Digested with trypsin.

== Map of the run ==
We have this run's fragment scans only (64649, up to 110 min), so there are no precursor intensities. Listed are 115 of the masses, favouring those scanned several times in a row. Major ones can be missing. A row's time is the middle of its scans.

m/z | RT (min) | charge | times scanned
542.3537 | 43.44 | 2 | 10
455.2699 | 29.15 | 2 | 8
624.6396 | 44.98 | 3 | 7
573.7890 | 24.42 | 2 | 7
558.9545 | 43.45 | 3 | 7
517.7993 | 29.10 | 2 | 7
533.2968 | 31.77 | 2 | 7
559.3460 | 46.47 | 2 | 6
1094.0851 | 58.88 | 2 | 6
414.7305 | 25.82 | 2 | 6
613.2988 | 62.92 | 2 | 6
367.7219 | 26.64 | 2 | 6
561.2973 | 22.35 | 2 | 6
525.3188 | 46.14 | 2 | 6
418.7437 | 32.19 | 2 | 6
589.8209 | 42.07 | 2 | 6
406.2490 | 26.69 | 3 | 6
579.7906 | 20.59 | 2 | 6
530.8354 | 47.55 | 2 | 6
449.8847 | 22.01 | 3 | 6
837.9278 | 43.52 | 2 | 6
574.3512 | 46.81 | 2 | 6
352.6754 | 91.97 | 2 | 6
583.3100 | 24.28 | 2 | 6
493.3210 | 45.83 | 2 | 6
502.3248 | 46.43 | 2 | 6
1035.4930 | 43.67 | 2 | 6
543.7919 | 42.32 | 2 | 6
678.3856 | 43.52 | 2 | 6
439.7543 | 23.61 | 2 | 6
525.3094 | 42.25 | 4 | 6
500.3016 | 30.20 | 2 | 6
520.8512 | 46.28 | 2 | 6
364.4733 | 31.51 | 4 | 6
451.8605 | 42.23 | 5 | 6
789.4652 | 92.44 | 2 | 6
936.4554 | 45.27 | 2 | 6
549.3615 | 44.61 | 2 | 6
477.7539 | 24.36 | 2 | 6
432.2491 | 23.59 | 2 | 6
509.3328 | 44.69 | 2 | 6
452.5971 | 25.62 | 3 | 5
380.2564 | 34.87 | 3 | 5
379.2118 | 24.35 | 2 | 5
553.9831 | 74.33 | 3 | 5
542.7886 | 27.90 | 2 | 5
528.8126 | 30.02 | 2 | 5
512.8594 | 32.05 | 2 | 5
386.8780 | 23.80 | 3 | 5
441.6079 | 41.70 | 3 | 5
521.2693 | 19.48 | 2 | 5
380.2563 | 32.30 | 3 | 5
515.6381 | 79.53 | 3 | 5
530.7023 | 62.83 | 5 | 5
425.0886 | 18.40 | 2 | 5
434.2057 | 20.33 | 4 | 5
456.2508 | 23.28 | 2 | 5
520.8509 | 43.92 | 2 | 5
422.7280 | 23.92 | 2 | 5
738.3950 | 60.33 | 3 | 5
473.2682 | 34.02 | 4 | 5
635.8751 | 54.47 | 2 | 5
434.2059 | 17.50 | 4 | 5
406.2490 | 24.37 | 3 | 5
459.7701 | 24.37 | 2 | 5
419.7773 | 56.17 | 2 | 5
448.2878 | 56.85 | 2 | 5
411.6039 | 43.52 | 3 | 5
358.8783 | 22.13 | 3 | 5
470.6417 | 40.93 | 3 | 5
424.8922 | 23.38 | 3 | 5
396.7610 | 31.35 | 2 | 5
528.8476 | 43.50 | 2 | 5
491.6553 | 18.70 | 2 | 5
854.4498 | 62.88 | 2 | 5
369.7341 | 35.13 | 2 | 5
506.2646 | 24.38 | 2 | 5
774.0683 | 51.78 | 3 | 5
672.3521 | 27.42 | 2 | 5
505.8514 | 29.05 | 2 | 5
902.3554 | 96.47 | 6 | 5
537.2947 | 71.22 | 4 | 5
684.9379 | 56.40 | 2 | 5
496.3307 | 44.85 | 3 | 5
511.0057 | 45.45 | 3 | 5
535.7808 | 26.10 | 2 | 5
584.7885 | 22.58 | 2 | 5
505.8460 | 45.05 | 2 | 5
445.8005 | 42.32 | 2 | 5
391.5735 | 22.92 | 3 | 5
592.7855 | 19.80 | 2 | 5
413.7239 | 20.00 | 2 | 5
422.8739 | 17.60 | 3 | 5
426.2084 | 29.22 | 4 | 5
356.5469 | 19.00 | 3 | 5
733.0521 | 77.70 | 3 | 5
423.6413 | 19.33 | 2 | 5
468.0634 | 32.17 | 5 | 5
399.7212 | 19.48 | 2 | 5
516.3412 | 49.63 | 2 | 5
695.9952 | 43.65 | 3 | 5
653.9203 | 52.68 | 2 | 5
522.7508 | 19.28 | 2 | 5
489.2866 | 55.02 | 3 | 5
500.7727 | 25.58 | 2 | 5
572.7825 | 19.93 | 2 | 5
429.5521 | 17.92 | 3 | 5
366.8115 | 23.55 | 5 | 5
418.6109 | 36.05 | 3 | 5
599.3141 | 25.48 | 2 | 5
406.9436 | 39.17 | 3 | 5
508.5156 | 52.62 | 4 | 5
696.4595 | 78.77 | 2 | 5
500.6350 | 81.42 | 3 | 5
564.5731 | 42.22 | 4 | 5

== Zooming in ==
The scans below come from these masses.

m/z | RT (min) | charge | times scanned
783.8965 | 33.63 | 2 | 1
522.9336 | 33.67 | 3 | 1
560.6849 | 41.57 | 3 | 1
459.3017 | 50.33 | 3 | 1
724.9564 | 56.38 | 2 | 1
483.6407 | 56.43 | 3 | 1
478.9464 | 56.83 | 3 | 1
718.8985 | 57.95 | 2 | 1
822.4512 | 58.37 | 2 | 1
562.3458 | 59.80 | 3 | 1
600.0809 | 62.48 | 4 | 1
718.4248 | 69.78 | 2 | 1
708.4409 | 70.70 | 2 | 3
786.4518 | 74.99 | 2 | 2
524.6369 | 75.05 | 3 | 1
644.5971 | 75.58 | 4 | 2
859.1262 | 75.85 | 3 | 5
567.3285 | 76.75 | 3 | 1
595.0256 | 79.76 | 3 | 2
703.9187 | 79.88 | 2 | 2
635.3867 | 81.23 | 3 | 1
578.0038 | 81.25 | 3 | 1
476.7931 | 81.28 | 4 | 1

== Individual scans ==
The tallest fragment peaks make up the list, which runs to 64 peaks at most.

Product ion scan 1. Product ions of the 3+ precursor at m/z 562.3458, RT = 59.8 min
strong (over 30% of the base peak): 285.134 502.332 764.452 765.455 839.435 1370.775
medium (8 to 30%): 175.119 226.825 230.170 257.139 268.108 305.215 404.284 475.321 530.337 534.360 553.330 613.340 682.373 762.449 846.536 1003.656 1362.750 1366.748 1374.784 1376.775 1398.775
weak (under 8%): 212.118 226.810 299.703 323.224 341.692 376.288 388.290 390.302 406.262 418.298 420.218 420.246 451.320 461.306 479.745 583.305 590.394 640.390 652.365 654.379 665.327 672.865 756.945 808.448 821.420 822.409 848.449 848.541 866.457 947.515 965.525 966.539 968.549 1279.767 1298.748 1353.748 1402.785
Peptide: [+304.2071]-TFQ[+0.9840]PSVLK[+304.2071]R
Confidence: confident
Identified fragments: 502.332 is y6(2+), 682.373 is b3, 1003.656 is y6, 175.119 is y1, 305.215 is whole tag, 553.330 is b2, 654.379 is a3, 1279.767 is y8, 406.262 is b1, 640.390 is y8(2+), 866.457 is b5, 965.525 is b6, 590.394 is y2-17, 848.449 is b5-18, 947.515 is b6-18

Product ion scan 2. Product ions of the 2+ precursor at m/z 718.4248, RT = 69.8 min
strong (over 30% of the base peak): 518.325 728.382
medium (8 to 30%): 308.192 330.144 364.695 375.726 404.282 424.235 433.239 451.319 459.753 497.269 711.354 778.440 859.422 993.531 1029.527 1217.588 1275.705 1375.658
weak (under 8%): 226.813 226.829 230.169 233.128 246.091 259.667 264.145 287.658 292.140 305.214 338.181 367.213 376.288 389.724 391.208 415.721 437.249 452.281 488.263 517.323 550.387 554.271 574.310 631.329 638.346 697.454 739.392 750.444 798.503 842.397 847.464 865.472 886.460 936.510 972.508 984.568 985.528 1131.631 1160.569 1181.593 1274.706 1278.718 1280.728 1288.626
Peptide: [+304.2071]-FGETFVK[+304.2071]
Confidence: fairly confident
Identified fragments: 451.319 is y1, 985.528 is b6, 886.460 is b5, 452.281 is b1, 550.387 is y2, 638.346 is b3, 305.214 is whole tag, 739.392 is b4, 984.568 is y6, 798.503 is y4, 697.454 is y3
Apparently also in the isolation window: [+304.2071]-VNPYSAGMGLMPGHVYR/3 at m/z 718.37, with 338.181 is y2, 437.249 is y3, 518.325 is b2, 574.310 is y4, 631.329 is y5, 728.382 is y6, 778.440 is b4, 859.422 is y7, 865.472 is b5, 936.510 is b6, 972.508 is y8, 993.531 is b7, 1029.527 is y9, 1160.569 is y10, 1181.593 is b9, 1217.588 is y11, 1288.626 is y12, 1375.658 is y13

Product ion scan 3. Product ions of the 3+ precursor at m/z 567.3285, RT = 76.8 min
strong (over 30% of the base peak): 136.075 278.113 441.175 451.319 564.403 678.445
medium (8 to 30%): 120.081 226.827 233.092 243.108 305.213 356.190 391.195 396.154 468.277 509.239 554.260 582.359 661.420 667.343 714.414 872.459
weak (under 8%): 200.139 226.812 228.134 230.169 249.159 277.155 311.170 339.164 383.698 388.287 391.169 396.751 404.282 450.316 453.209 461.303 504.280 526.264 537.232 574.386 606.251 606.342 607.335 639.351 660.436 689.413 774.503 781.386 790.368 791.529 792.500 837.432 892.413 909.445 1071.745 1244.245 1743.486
Peptide: YNYLINQLNIK[+304.2071]
Confidence: confident
Identified fragments: 451.319 is y1, 278.113 is b2, 678.445 is y3, 441.175 is b3, 564.403 is y2, 136.075 is imm(Y), 554.260 is b4, 243.108 is internal NQ, 305.213 is whole tag, 661.420 is y3-17, 391.195 is internal NYL, 356.190 is internal INQ, 667.343 is b5, 791.529 is y4, 249.159 is internal YL-28, 526.264 is a4, 277.155 is internal YL, 200.139 is internal IN-28, 909.445 is b7, 228.134 is internal IN, 537.232 is b4-17, 504.280 is internal NYLI, 781.386 is b6, 774.503 is y4-17, 660.436 is y3-18, 892.413 is b7-17, 639.351 is a5

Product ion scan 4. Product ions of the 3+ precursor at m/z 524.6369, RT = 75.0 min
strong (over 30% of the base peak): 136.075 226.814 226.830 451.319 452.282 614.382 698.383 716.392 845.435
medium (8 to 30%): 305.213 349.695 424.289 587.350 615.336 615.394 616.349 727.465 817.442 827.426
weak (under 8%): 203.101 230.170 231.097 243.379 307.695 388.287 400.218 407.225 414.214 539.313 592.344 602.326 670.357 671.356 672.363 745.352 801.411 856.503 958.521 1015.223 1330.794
Peptide: [+304.2071]-FYTELYK[+304.2071]
Confidence: confident
Identified fragments: 451.319 is y1, 614.382 is y2, 452.282 is b1, 845.435 is b4, 136.075 is imm(Y), 698.383 is b3-18, 716.392 is b3, 305.213 is whole tag, 727.465 is y3, 424.289 is a1, 817.442 is a4, 827.426 is b4-18, 587.350 is a2, 958.521 is b5, 307.695 is y2(2+), 231.097 is internal TE, 203.101 is internal TE-28, 856.503 is y4

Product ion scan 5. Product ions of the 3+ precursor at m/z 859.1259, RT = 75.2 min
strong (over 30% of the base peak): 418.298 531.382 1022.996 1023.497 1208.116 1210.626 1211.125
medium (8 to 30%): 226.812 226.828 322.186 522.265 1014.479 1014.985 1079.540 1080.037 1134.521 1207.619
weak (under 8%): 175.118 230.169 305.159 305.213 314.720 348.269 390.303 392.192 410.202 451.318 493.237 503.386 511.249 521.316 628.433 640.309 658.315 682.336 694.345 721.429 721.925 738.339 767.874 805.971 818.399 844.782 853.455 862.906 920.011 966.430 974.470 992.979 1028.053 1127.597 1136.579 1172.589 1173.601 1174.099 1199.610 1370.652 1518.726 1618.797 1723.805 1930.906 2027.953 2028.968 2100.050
Peptide: [+304.2071]-LIPPSQTFPRPAPMSEAEFR
Confidence: confident
Identified fragments: 1023.497 is y18(2+)+i, 531.382 is b2, 1022.996 is y18(2+), 418.298 is b1, 322.186 is y2, 1014.985 is y18-17(2+)+i, 1080.037 is y19(2+)+i, 1134.521 is y10, 1014.479 is y18-17(2+), 1079.540 is y19(2+), 522.265 is y4, 853.455 is precursor-17(3+), 1370.652 is y12-17, 390.303 is a1, 175.118 is y1, 503.386 is a2, 1127.597 is b18(2+), 305.213 is whole tag, 2028.968 is y18-17+i, 966.430 is y8, 974.470 is y17(2+), 305.159 is y2-17, 721.925 is b10(2+)+i, 2027.953 is y18-17, 511.249 is internal PPSQT, 658.315 is internal PPSQTF, 682.336 is y18(3+), 694.345 is y12(2+), 738.339 is y6, 410.202 is internal PPSQ, 767.874 is y13(2+), 1930.906 is y17-17, 628.433 is b3, 818.399 is y14(2+), 721.429 is b10(2+)

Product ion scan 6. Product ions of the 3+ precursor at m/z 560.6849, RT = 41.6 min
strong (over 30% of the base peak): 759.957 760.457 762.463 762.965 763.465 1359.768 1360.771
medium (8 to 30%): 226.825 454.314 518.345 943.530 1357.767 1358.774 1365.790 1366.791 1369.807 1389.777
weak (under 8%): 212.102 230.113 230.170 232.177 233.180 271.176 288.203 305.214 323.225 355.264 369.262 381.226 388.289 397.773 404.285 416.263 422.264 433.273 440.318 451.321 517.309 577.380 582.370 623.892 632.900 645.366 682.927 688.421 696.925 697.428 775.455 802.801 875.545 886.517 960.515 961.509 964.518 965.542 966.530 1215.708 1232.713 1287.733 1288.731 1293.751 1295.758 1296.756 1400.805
Peptide: [+304.2071]-K[+304.2071]GLQQTQIR
Confidence: fairly confident
Identified fragments: 454.314 is b3(2+), 943.530 is y8, 518.345 is b4(2+), 688.421 is b7-17(2+), 632.900 is b6(2+), 397.773 is b2(2+), 369.262 is b1(2+), 582.370 is b5(2+), 305.214 is whole tag, 697.428 is b7(2+)+i, 696.925 is b7(2+), 517.309 is y4, 416.263 is y3, 645.366 is y5, 288.203 is y2, 623.892 is b6-18(2+), 271.176 is y2-17, 886.517 is y7

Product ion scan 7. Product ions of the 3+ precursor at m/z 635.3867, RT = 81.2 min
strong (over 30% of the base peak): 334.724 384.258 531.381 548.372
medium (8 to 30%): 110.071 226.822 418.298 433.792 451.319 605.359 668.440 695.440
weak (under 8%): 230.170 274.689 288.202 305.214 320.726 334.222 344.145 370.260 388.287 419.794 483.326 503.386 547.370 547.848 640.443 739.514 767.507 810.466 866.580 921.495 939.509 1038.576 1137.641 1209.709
Peptide: [+304.2071]-IIHVVVEDFPK[+304.2071]
Confidence: confident
Identified fragments: 334.724 is b3(2+), 548.372 is y2, 531.381 is b2, 384.258 is b4(2+), 668.440 is b3, 110.071 is imm(H), 433.792 is b5(2+), 418.298 is b1, 451.319 is y1, 695.440 is y3, 605.359 is b8(2+), 274.689 is y2(2+), 939.509 is y5, 810.466 is y4, 767.507 is b4, 483.326 is b6(2+), 1038.576 is y6, 305.214 is whole tag, 344.145 is internal VED, 866.580 is b5, 640.443 is a3, 547.848 is b7(2+), 921.495 is y5-18, 503.386 is a2, 1137.641 is y7, 739.514 is a4, 1209.709 is b8

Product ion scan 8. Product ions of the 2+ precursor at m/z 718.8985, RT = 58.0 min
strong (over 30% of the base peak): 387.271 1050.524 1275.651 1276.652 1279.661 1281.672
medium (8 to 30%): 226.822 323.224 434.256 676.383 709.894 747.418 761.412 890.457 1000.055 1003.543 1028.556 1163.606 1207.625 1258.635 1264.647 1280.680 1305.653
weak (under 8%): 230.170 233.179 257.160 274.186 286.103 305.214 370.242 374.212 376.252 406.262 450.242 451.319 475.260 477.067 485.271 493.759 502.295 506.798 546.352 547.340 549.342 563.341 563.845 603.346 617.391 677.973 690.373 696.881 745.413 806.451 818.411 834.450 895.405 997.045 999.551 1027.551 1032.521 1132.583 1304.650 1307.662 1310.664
Peptide: [+304.2071]-ELEASTDLVR
Confidence: confident
Identified fragments: 387.271 is y3, 1050.524 is b7, 761.412 is y7, 1003.543 is y9, 676.383 is b3, 434.256 is b1, 709.894 is precursor-18(2+), 747.418 is b4, 890.457 is y8, 1163.606 is b8, 690.373 is y6, 305.214 is whole tag, 547.340 is b2, 406.262 is a1, 834.450 is b5, 274.186 is y2, 603.346 is y5, 485.271 is y4-17, 806.451 is a5, 257.160 is y2-17, 493.759 is y9-17(2+), 370.242 is y3-17, 1032.521 is b7-18, 502.295 is y4

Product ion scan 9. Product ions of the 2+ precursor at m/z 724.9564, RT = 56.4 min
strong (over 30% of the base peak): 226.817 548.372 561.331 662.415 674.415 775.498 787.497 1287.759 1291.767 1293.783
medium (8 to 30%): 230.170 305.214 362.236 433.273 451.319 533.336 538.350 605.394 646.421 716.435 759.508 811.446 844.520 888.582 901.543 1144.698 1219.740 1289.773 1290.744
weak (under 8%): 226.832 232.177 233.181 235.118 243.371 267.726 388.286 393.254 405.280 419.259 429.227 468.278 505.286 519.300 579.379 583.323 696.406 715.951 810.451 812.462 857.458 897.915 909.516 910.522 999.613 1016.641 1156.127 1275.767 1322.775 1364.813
Peptide: [+304.2071]-GAQLIGGPK[+304.2071]
Confidence: confident
Identified fragments: 662.415 is y4, 674.415 is b4, 787.497 is b5, 561.331 is b3, 548.372 is y2, 775.498 is y5, 605.394 is y3, 844.520 is b6, 901.543 is b7, 433.273 is b2, 305.214 is whole tag, 451.319 is y1, 362.236 is b1, 888.582 is y6, 646.421 is a4, 533.336 is a3, 759.508 is a5, 405.280 is a2, 1016.641 is y7, 715.951 is precursor-18(2+), 999.613 is y7-17

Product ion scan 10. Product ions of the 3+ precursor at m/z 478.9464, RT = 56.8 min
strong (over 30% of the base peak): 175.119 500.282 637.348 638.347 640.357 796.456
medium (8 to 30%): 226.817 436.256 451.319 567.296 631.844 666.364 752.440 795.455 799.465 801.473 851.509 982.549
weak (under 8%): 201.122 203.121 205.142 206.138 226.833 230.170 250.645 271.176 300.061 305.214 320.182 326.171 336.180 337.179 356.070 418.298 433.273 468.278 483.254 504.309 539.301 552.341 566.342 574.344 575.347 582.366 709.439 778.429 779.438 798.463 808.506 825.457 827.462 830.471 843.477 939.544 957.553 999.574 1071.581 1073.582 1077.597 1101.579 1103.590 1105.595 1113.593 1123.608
Peptide: [+304.2071]-MMVIRPVER
Confidence: confident
Identified fragments: 500.282 is y4, 175.119 is y1, 567.296 is b2, 982.549 is y8-17, 752.440 is y6-17, 436.256 is b1, 851.509 is y7-17, 666.364 is b3, 468.278 is b5(2+), 483.254 is y4-17, 566.342 is b7(2+), 539.301 is a2, 305.214 is whole tag, 250.645 is y4(2+), 999.574 is y8, 320.182 is y5-17(2+), 326.171 is internal PVE

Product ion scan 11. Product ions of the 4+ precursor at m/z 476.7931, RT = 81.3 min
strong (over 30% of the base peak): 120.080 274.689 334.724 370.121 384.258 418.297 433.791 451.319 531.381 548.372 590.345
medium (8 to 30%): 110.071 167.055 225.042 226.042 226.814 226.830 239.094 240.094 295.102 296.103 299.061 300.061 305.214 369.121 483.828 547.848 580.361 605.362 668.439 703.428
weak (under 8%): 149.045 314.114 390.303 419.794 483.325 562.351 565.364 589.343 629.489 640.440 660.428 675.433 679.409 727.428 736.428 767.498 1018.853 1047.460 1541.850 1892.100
Same neutral mass as scan 7, in a different charge state and at about the same time. Shared peaks include that scan's b4(2+), b5(2+), b6(2+), b7(2+), b8(2+), y1, y2 and y2(2+).
Peptide: [+304.2071]-IIHVVVEDFPK[+304.2071]
Confidence: confident
Identified fragments: 334.724 is b3(2+), 451.319 is y1, 120.080 is imm(F), 384.258 is b4(2+), 274.689 is y2(2+), 548.372 is y2, 531.381 is b2, 418.297 is b1, 433.791 is b5(2+), 668.439 is b3, 605.362 is b8(2+), 110.071 is imm(H), 305.214 is whole tag, 483.828 is b6(2+)+i, 547.848 is b7(2+), 483.325 is b6(2+), 390.303 is a1, 640.440 is a3

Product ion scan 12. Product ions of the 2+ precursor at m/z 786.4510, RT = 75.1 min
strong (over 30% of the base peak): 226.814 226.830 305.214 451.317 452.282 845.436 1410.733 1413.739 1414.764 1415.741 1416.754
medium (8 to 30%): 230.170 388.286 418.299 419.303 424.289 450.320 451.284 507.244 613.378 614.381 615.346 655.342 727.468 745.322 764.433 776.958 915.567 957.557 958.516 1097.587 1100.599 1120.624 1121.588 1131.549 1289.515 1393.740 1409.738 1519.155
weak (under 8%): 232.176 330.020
The same neutral mass as scan 4, in a different charge state and at about the same time. Shared peaks include scan 4's b1, b4, b5, y1, y2 and y3.
Peptide: [+304.2071]-FYTELYK[+304.2071]
Confidence: confident
Identified fragments: 305.214 is whole tag, 451.317 is y1, 452.282 is b1, 845.436 is b4, 614.381 is y2, 958.516 is b5, 1120.624 is y6, 615.346 is b2, 727.468 is y3, 424.289 is a1, 957.557 is y5, 507.244 is internal YTEL, 1121.588 is b6

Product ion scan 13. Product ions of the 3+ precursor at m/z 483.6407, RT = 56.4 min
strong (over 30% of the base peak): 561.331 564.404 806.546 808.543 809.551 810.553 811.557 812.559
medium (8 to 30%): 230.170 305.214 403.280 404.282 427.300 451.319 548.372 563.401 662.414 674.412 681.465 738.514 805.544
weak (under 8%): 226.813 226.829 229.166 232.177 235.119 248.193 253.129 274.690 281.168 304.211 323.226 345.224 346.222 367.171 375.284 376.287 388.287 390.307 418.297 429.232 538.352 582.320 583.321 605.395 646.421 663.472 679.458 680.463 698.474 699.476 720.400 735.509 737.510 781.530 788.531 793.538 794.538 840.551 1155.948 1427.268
The same neutral mass as scan 9, in a different charge state and at about the same time. Recurring here: that scan's b3, b4, y1, y2, y3 and y4.
Peptide: [+304.2071]-GAQLIGGPK[+304.2071]
Confidence: fairly confident
Identified fragments: 561.331 is b3, 674.412 is b4, 451.319 is y1, 305.214 is whole tag, 548.372 is y2, 662.414 is y4, 274.690 is y2(2+), 646.421 is a4, 605.395 is y3

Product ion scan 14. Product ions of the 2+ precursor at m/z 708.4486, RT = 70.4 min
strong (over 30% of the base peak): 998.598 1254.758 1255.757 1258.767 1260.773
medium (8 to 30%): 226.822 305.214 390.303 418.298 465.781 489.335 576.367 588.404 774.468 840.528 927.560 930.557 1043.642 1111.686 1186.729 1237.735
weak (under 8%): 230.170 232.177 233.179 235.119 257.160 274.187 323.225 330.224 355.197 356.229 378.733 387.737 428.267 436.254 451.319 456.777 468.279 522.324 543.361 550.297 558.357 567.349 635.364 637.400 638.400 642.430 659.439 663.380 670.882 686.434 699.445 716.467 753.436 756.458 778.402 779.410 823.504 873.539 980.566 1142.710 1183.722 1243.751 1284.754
Peptide: [+304.2071]-LASPTVGLVVR
Confidence: confident
Identified fragments: 998.598 is y10, 418.298 is b1, 489.335 is b2, 840.528 is y8, 930.557 is b7, 576.367 is b3, 927.560 is y9, 390.303 is a1, 305.214 is whole tag, 1043.642 is b8, 774.468 is b5, 1142.710 is b9, 257.160 is y2-17, 699.445 is precursor-18(2+), 873.539 is b6, 543.361 is y5, 356.229 is y3-17, 642.430 is y6, 567.349 is internal PTVGLV, 558.357 is b3-18, 756.458 is b5-18, 468.279 is internal PTVGL, 274.187 is y2, 823.504 is y8-17, 355.197 is internal PTVG

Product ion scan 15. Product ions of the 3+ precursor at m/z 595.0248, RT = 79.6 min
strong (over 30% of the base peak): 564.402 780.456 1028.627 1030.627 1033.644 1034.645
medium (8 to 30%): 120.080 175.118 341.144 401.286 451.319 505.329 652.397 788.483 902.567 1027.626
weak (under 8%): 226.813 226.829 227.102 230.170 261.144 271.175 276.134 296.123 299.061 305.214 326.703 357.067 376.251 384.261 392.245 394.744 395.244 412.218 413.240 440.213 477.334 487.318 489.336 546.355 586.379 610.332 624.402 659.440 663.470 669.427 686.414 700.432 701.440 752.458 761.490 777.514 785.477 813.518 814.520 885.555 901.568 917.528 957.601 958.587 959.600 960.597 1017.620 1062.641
Peptide: [+304.2071]-SLFQPENVLK[+304.2071]
Confidence: confident
Identified fragments: 564.402 is y2, 780.456 is b4, 505.329 is b2, 451.319 is y1, 652.397 is b3, 341.144 is internal PEN, 120.080 is imm(F), 777.514 is y4, 392.245 is b1, 752.458 is a4, 624.402 is a3, 663.470 is y3, 305.214 is whole tag, 440.213 is internal PENV, 477.334 is a2, 487.318 is b2-18
Apparently also in the isolation window: [+304.2071]-ALGIELLR/2 at m/z 594.89, with 175.118 is y1, 401.286 is y3, 489.336 is b2, 546.355 is b3, 659.440 is b4, 700.432 is y6, 788.483 is b5, 813.518 is y7, 901.568 is b6

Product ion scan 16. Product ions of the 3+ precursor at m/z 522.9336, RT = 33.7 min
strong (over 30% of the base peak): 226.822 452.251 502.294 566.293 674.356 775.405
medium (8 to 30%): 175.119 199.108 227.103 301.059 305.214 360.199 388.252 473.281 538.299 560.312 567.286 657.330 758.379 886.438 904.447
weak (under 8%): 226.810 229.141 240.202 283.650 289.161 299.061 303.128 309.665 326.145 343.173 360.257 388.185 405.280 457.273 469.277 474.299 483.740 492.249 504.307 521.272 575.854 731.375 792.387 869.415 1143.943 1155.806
Peptide: [+304.2071]-M[+15.9949]NPETNSIANR
Confidence: confident
Identified fragments: 566.293 is b2, 775.405 is y7, 674.356 is y6, 452.251 is b1, 502.294 is b2-64, 360.199 is y3, 560.312 is y5, 473.281 is y4, 305.214 is whole tag, 538.299 is a2, 886.438 is y8-18, 227.103 is internal PE, 657.330 is y6-17, 904.447 is y8, 175.119 is y1, 199.108 is internal PE-28, 758.379 is y7-17, 492.249 is y9-18(2+), 792.387 is b4, 289.161 is y2, 303.128 is internal TNS, 343.173 is y3-17

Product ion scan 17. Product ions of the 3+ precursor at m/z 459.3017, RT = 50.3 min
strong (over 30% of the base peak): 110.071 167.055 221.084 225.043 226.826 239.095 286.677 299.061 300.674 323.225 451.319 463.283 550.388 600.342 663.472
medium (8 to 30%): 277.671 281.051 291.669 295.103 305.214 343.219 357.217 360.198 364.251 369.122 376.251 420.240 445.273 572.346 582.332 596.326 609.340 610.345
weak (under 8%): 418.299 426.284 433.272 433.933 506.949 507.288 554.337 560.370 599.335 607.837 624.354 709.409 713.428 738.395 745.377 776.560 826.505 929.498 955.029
Peptide: [+304.2071]-ASHILVK[+304.2071]
Confidence: fairly confident
Identified fragments: 300.674 is b3(2+), 600.342 is b3, 463.283 is b2, 451.319 is y1, 550.388 is y2, 110.071 is imm(H), 663.472 is y3, 572.346 is a3, 376.251 is b1, 357.217 is b4(2+), 291.669 is b3-18(2+), 305.214 is whole tag, 445.273 is b2-18, 582.332 is b3-18, 776.560 is y4, 713.428 is b4, 826.505 is b5

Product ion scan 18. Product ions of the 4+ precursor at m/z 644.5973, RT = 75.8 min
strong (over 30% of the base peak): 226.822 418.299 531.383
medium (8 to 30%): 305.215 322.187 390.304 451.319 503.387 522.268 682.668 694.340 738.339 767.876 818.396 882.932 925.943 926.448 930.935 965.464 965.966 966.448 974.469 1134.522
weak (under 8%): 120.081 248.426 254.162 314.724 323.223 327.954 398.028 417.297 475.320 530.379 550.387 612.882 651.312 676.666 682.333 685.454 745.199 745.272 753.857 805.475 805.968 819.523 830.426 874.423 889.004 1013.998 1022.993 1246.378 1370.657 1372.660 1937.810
The same neutral mass as scan 5, in a different charge state. Shared peaks include that scan's y6, y10, y12(2+), y13(2+), y14(2+), y17(2+), y18(2+) and y18(3+).
Peptide: [+304.2071]-LIPPSQTFPRPAPMSEAEFR
Confidence: confident
Identified fragments: 531.383 is b2, 418.299 is b1, 974.469 is y17(2+), 926.448 is y16(2+)+i, 322.187 is y2, 965.966 is y17-17(2+), 818.396 is y14(2+), 694.340 is y12(2+), 925.943 is y16(2+), 682.668 is y18(3+)+i, 522.268 is y4, 1134.522 is y10, 503.387 is a2, 738.339 is y6, 767.876 is y13(2+), 390.304 is a1, 965.464 is y17-18(2+), 305.215 is whole tag, 682.333 is y18(3+), 1370.657 is y12-17, 120.081 is imm(F), 651.312 is y5, 1022.993 is y18(2+), 805.475 is b12(2+), 254.162 is internal PR, 1013.998 is y18-18(2+)

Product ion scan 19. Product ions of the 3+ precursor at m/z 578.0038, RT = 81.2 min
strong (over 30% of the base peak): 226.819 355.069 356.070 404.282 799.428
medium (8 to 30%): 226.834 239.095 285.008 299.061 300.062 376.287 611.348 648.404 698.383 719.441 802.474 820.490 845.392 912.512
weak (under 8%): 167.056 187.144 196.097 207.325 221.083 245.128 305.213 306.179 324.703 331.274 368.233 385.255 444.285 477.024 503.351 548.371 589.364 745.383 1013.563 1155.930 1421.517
Peptide: [+304.2071]-VPFATITSPELPR
Confidence: confident
Identified fragments: 404.282 is b1, 799.428 is y7, 611.348 is y5, 648.404 is b3, 719.441 is b4, 698.383 is y6, 820.490 is b5, 802.474 is b5-18, 912.512 is y8, 376.287 is a1, 306.179 is y5(2+), 245.128 is internal PF, 385.255 is y3, 1013.563 is y9, 305.213 is whole tag, 368.233 is y3-17

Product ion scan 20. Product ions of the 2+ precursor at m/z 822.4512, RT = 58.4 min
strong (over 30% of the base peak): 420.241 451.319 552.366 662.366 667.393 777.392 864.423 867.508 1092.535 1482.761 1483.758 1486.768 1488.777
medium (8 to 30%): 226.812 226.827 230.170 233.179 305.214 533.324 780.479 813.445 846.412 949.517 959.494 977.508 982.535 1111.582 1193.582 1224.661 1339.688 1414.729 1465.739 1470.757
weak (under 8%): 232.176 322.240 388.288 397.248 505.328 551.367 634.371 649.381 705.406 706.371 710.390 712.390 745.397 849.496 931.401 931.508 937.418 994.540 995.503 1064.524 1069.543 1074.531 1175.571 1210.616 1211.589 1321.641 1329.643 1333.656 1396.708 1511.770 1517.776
Peptide: [+304.2071]-DLEDSIDTK[+304.2071]
Confidence: confident
Identified fragments: 552.366 is y2, 1092.535 is b7, 777.392 is b4, 420.241 is b1, 667.393 is y3, 867.508 is y5, 864.423 is b5, 662.366 is b3, 451.319 is y1, 982.535 is y6, 1224.661 is y8, 977.508 is b6, 813.445 is precursor-18(2+), 305.214 is whole tag, 533.324 is b2, 1111.582 is y7, 1193.582 is b8, 959.494 is b6-18, 846.412 is b5-18, 949.517 is a6, 780.479 is y4, 634.371 is a3, 1175.571 is b8-18, 505.328 is a2, 649.381 is y3-18, 849.496 is y5-18, 1074.531 is b7-18

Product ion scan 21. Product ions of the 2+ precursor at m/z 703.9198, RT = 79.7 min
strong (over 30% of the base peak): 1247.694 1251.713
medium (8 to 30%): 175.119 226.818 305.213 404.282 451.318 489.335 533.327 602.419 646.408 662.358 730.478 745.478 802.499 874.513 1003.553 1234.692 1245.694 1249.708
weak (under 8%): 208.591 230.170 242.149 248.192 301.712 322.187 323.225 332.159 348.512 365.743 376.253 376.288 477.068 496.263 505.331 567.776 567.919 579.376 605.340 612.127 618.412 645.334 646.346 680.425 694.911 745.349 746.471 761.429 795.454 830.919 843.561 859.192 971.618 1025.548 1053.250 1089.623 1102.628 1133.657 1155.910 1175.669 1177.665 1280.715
Peptide: [+304.2071]-VELVGPFSVR
Confidence: confident
Identified fragments: 874.513 is y8, 1003.553 is y9, 404.282 is b1, 745.478 is b4, 802.499 is b5, 646.408 is b3, 533.327 is b2, 662.358 is y6, 175.119 is y1, 305.213 is whole tag, 761.429 is y7, 645.334 is y6-17, 376.288 is a1, 605.340 is y5, 505.331 is a2, 694.911 is precursor-18(2+), 618.412 is a3, 332.159 is internal PFS, 1133.657 is b8

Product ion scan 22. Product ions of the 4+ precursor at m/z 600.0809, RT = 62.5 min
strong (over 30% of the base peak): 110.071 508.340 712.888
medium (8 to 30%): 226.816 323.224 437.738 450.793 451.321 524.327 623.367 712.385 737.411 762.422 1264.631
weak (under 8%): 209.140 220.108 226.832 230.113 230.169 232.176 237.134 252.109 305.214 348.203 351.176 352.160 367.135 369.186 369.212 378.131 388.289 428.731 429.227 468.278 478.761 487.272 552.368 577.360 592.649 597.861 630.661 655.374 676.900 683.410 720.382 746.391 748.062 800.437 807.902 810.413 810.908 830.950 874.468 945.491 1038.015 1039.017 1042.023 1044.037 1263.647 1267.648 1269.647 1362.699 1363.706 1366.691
Peptide: [+304.2071]-YK[+304.2071]FFDDVHNN[+0.9840]GK[+304.2071]
Confidence: confident
Identified fragments: 712.888 is b6(2+), 508.340 is y2, 110.071 is imm(H), 762.422 is b7(2+), 737.411 is y4, 623.367 is y3, 437.738 is y5(2+), 451.321 is y1, 524.327 is b3(2+), 450.793 is b2(2+), 237.134 is internal VH, 655.374 is b5(2+), 487.272 is y6(2+), 720.382 is y4-17, 305.214 is whole tag, 874.468 is y5, 630.661 is b10(3+), 429.227 is y5-17(2+), 252.109 is internal HN, 468.278 is b1, 597.861 is b4(2+), 478.761 is y6-17(2+), 945.491 is b10(2+), 351.176 is internal VHN, 830.950 is b8(2+), 367.135 is internal HNN[+0.9840], 378.131 is internal FDD, 209.140 is internal VH-28, 369.212 is y4(2+), 352.160 is internal DVH

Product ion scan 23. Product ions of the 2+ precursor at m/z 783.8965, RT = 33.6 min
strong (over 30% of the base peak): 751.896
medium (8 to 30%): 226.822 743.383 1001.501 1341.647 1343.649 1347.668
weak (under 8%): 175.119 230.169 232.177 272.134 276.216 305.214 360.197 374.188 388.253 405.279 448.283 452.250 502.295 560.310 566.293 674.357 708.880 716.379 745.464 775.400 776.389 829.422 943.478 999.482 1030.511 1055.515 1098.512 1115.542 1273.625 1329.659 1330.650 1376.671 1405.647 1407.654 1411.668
The same neutral mass as scan 16, at another charge and at about the same time. Shared peaks include scan 16's b1, b2, y1, y3, y5, y6 and y7.
Peptide: [+304.2071]-M[+15.9949]NPETNSIANR
Confidence: fairly confident
Identified fragments: 751.896 is precursor-64(2+), 1001.501 is y9, 775.400 is y7, 1115.542 is y10, 502.295 is b2-64, 674.357 is y6, 566.293 is b2, 175.119 is y1, 452.250 is b1, 1098.512 is y10-17, 360.197 is y3, 272.134 is y2-17, 560.310 is y5, 943.478 is b6-64, 305.214 is whole tag, 1030.511 is b7-64

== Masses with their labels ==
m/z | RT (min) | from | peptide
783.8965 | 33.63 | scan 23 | [+304.2071]-M[+15.9949]NPETNSIANR
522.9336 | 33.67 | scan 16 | [+304.2071]-M[+15.9949]NPETNSIANR
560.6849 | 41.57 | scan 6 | [+304.2071]-K[+304.2071]GLQQTQIR
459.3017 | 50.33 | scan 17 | [+304.2071]-ASHILVK[+304.2071]
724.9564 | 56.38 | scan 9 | [+304.2071]-GAQLIGGPK[+304.2071]
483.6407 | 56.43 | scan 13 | [+304.2071]-GAQLIGGPK[+304.2071]
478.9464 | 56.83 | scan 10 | [+304.2071]-MMVIRPVER
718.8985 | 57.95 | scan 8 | [+304.2071]-ELEASTDLVR
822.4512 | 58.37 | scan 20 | [+304.2071]-DLEDSIDTK[+304.2071]
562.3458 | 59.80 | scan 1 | [+304.2071]-TFQ[+0.9840]PSVLK[+304.2071]R
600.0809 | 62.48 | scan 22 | [+304.2071]-YK[+304.2071]FFDDVHNN[+0.9840]GK[+304.2071]
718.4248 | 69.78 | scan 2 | [+304.2071]-FGETFVK[+304.2071]
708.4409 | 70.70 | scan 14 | [+304.2071]-LASPTVGLVVR
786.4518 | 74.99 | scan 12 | [+304.2071]-FYTELYK[+304.2071]
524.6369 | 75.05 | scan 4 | [+304.2071]-FYTELYK[+304.2071]
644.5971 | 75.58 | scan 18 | [+304.2071]-LIPPSQTFPRPAPMSEAEFR
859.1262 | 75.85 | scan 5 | [+304.2071]-LIPPSQTFPRPAPMSEAEFR
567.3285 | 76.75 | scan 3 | YNYLINQLNIK[+304.2071]
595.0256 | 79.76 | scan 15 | [+304.2071]-SLFQPENVLK[+304.2071]
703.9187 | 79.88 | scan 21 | [+304.2071]-VELVGPFSVR
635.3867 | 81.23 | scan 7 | [+304.2071]-IIHVVVEDFPK[+304.2071]
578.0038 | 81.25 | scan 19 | [+304.2071]-VPFATITSPELPR
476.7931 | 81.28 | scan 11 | [+304.2071]-IIHVVVEDFPK[+304.2071]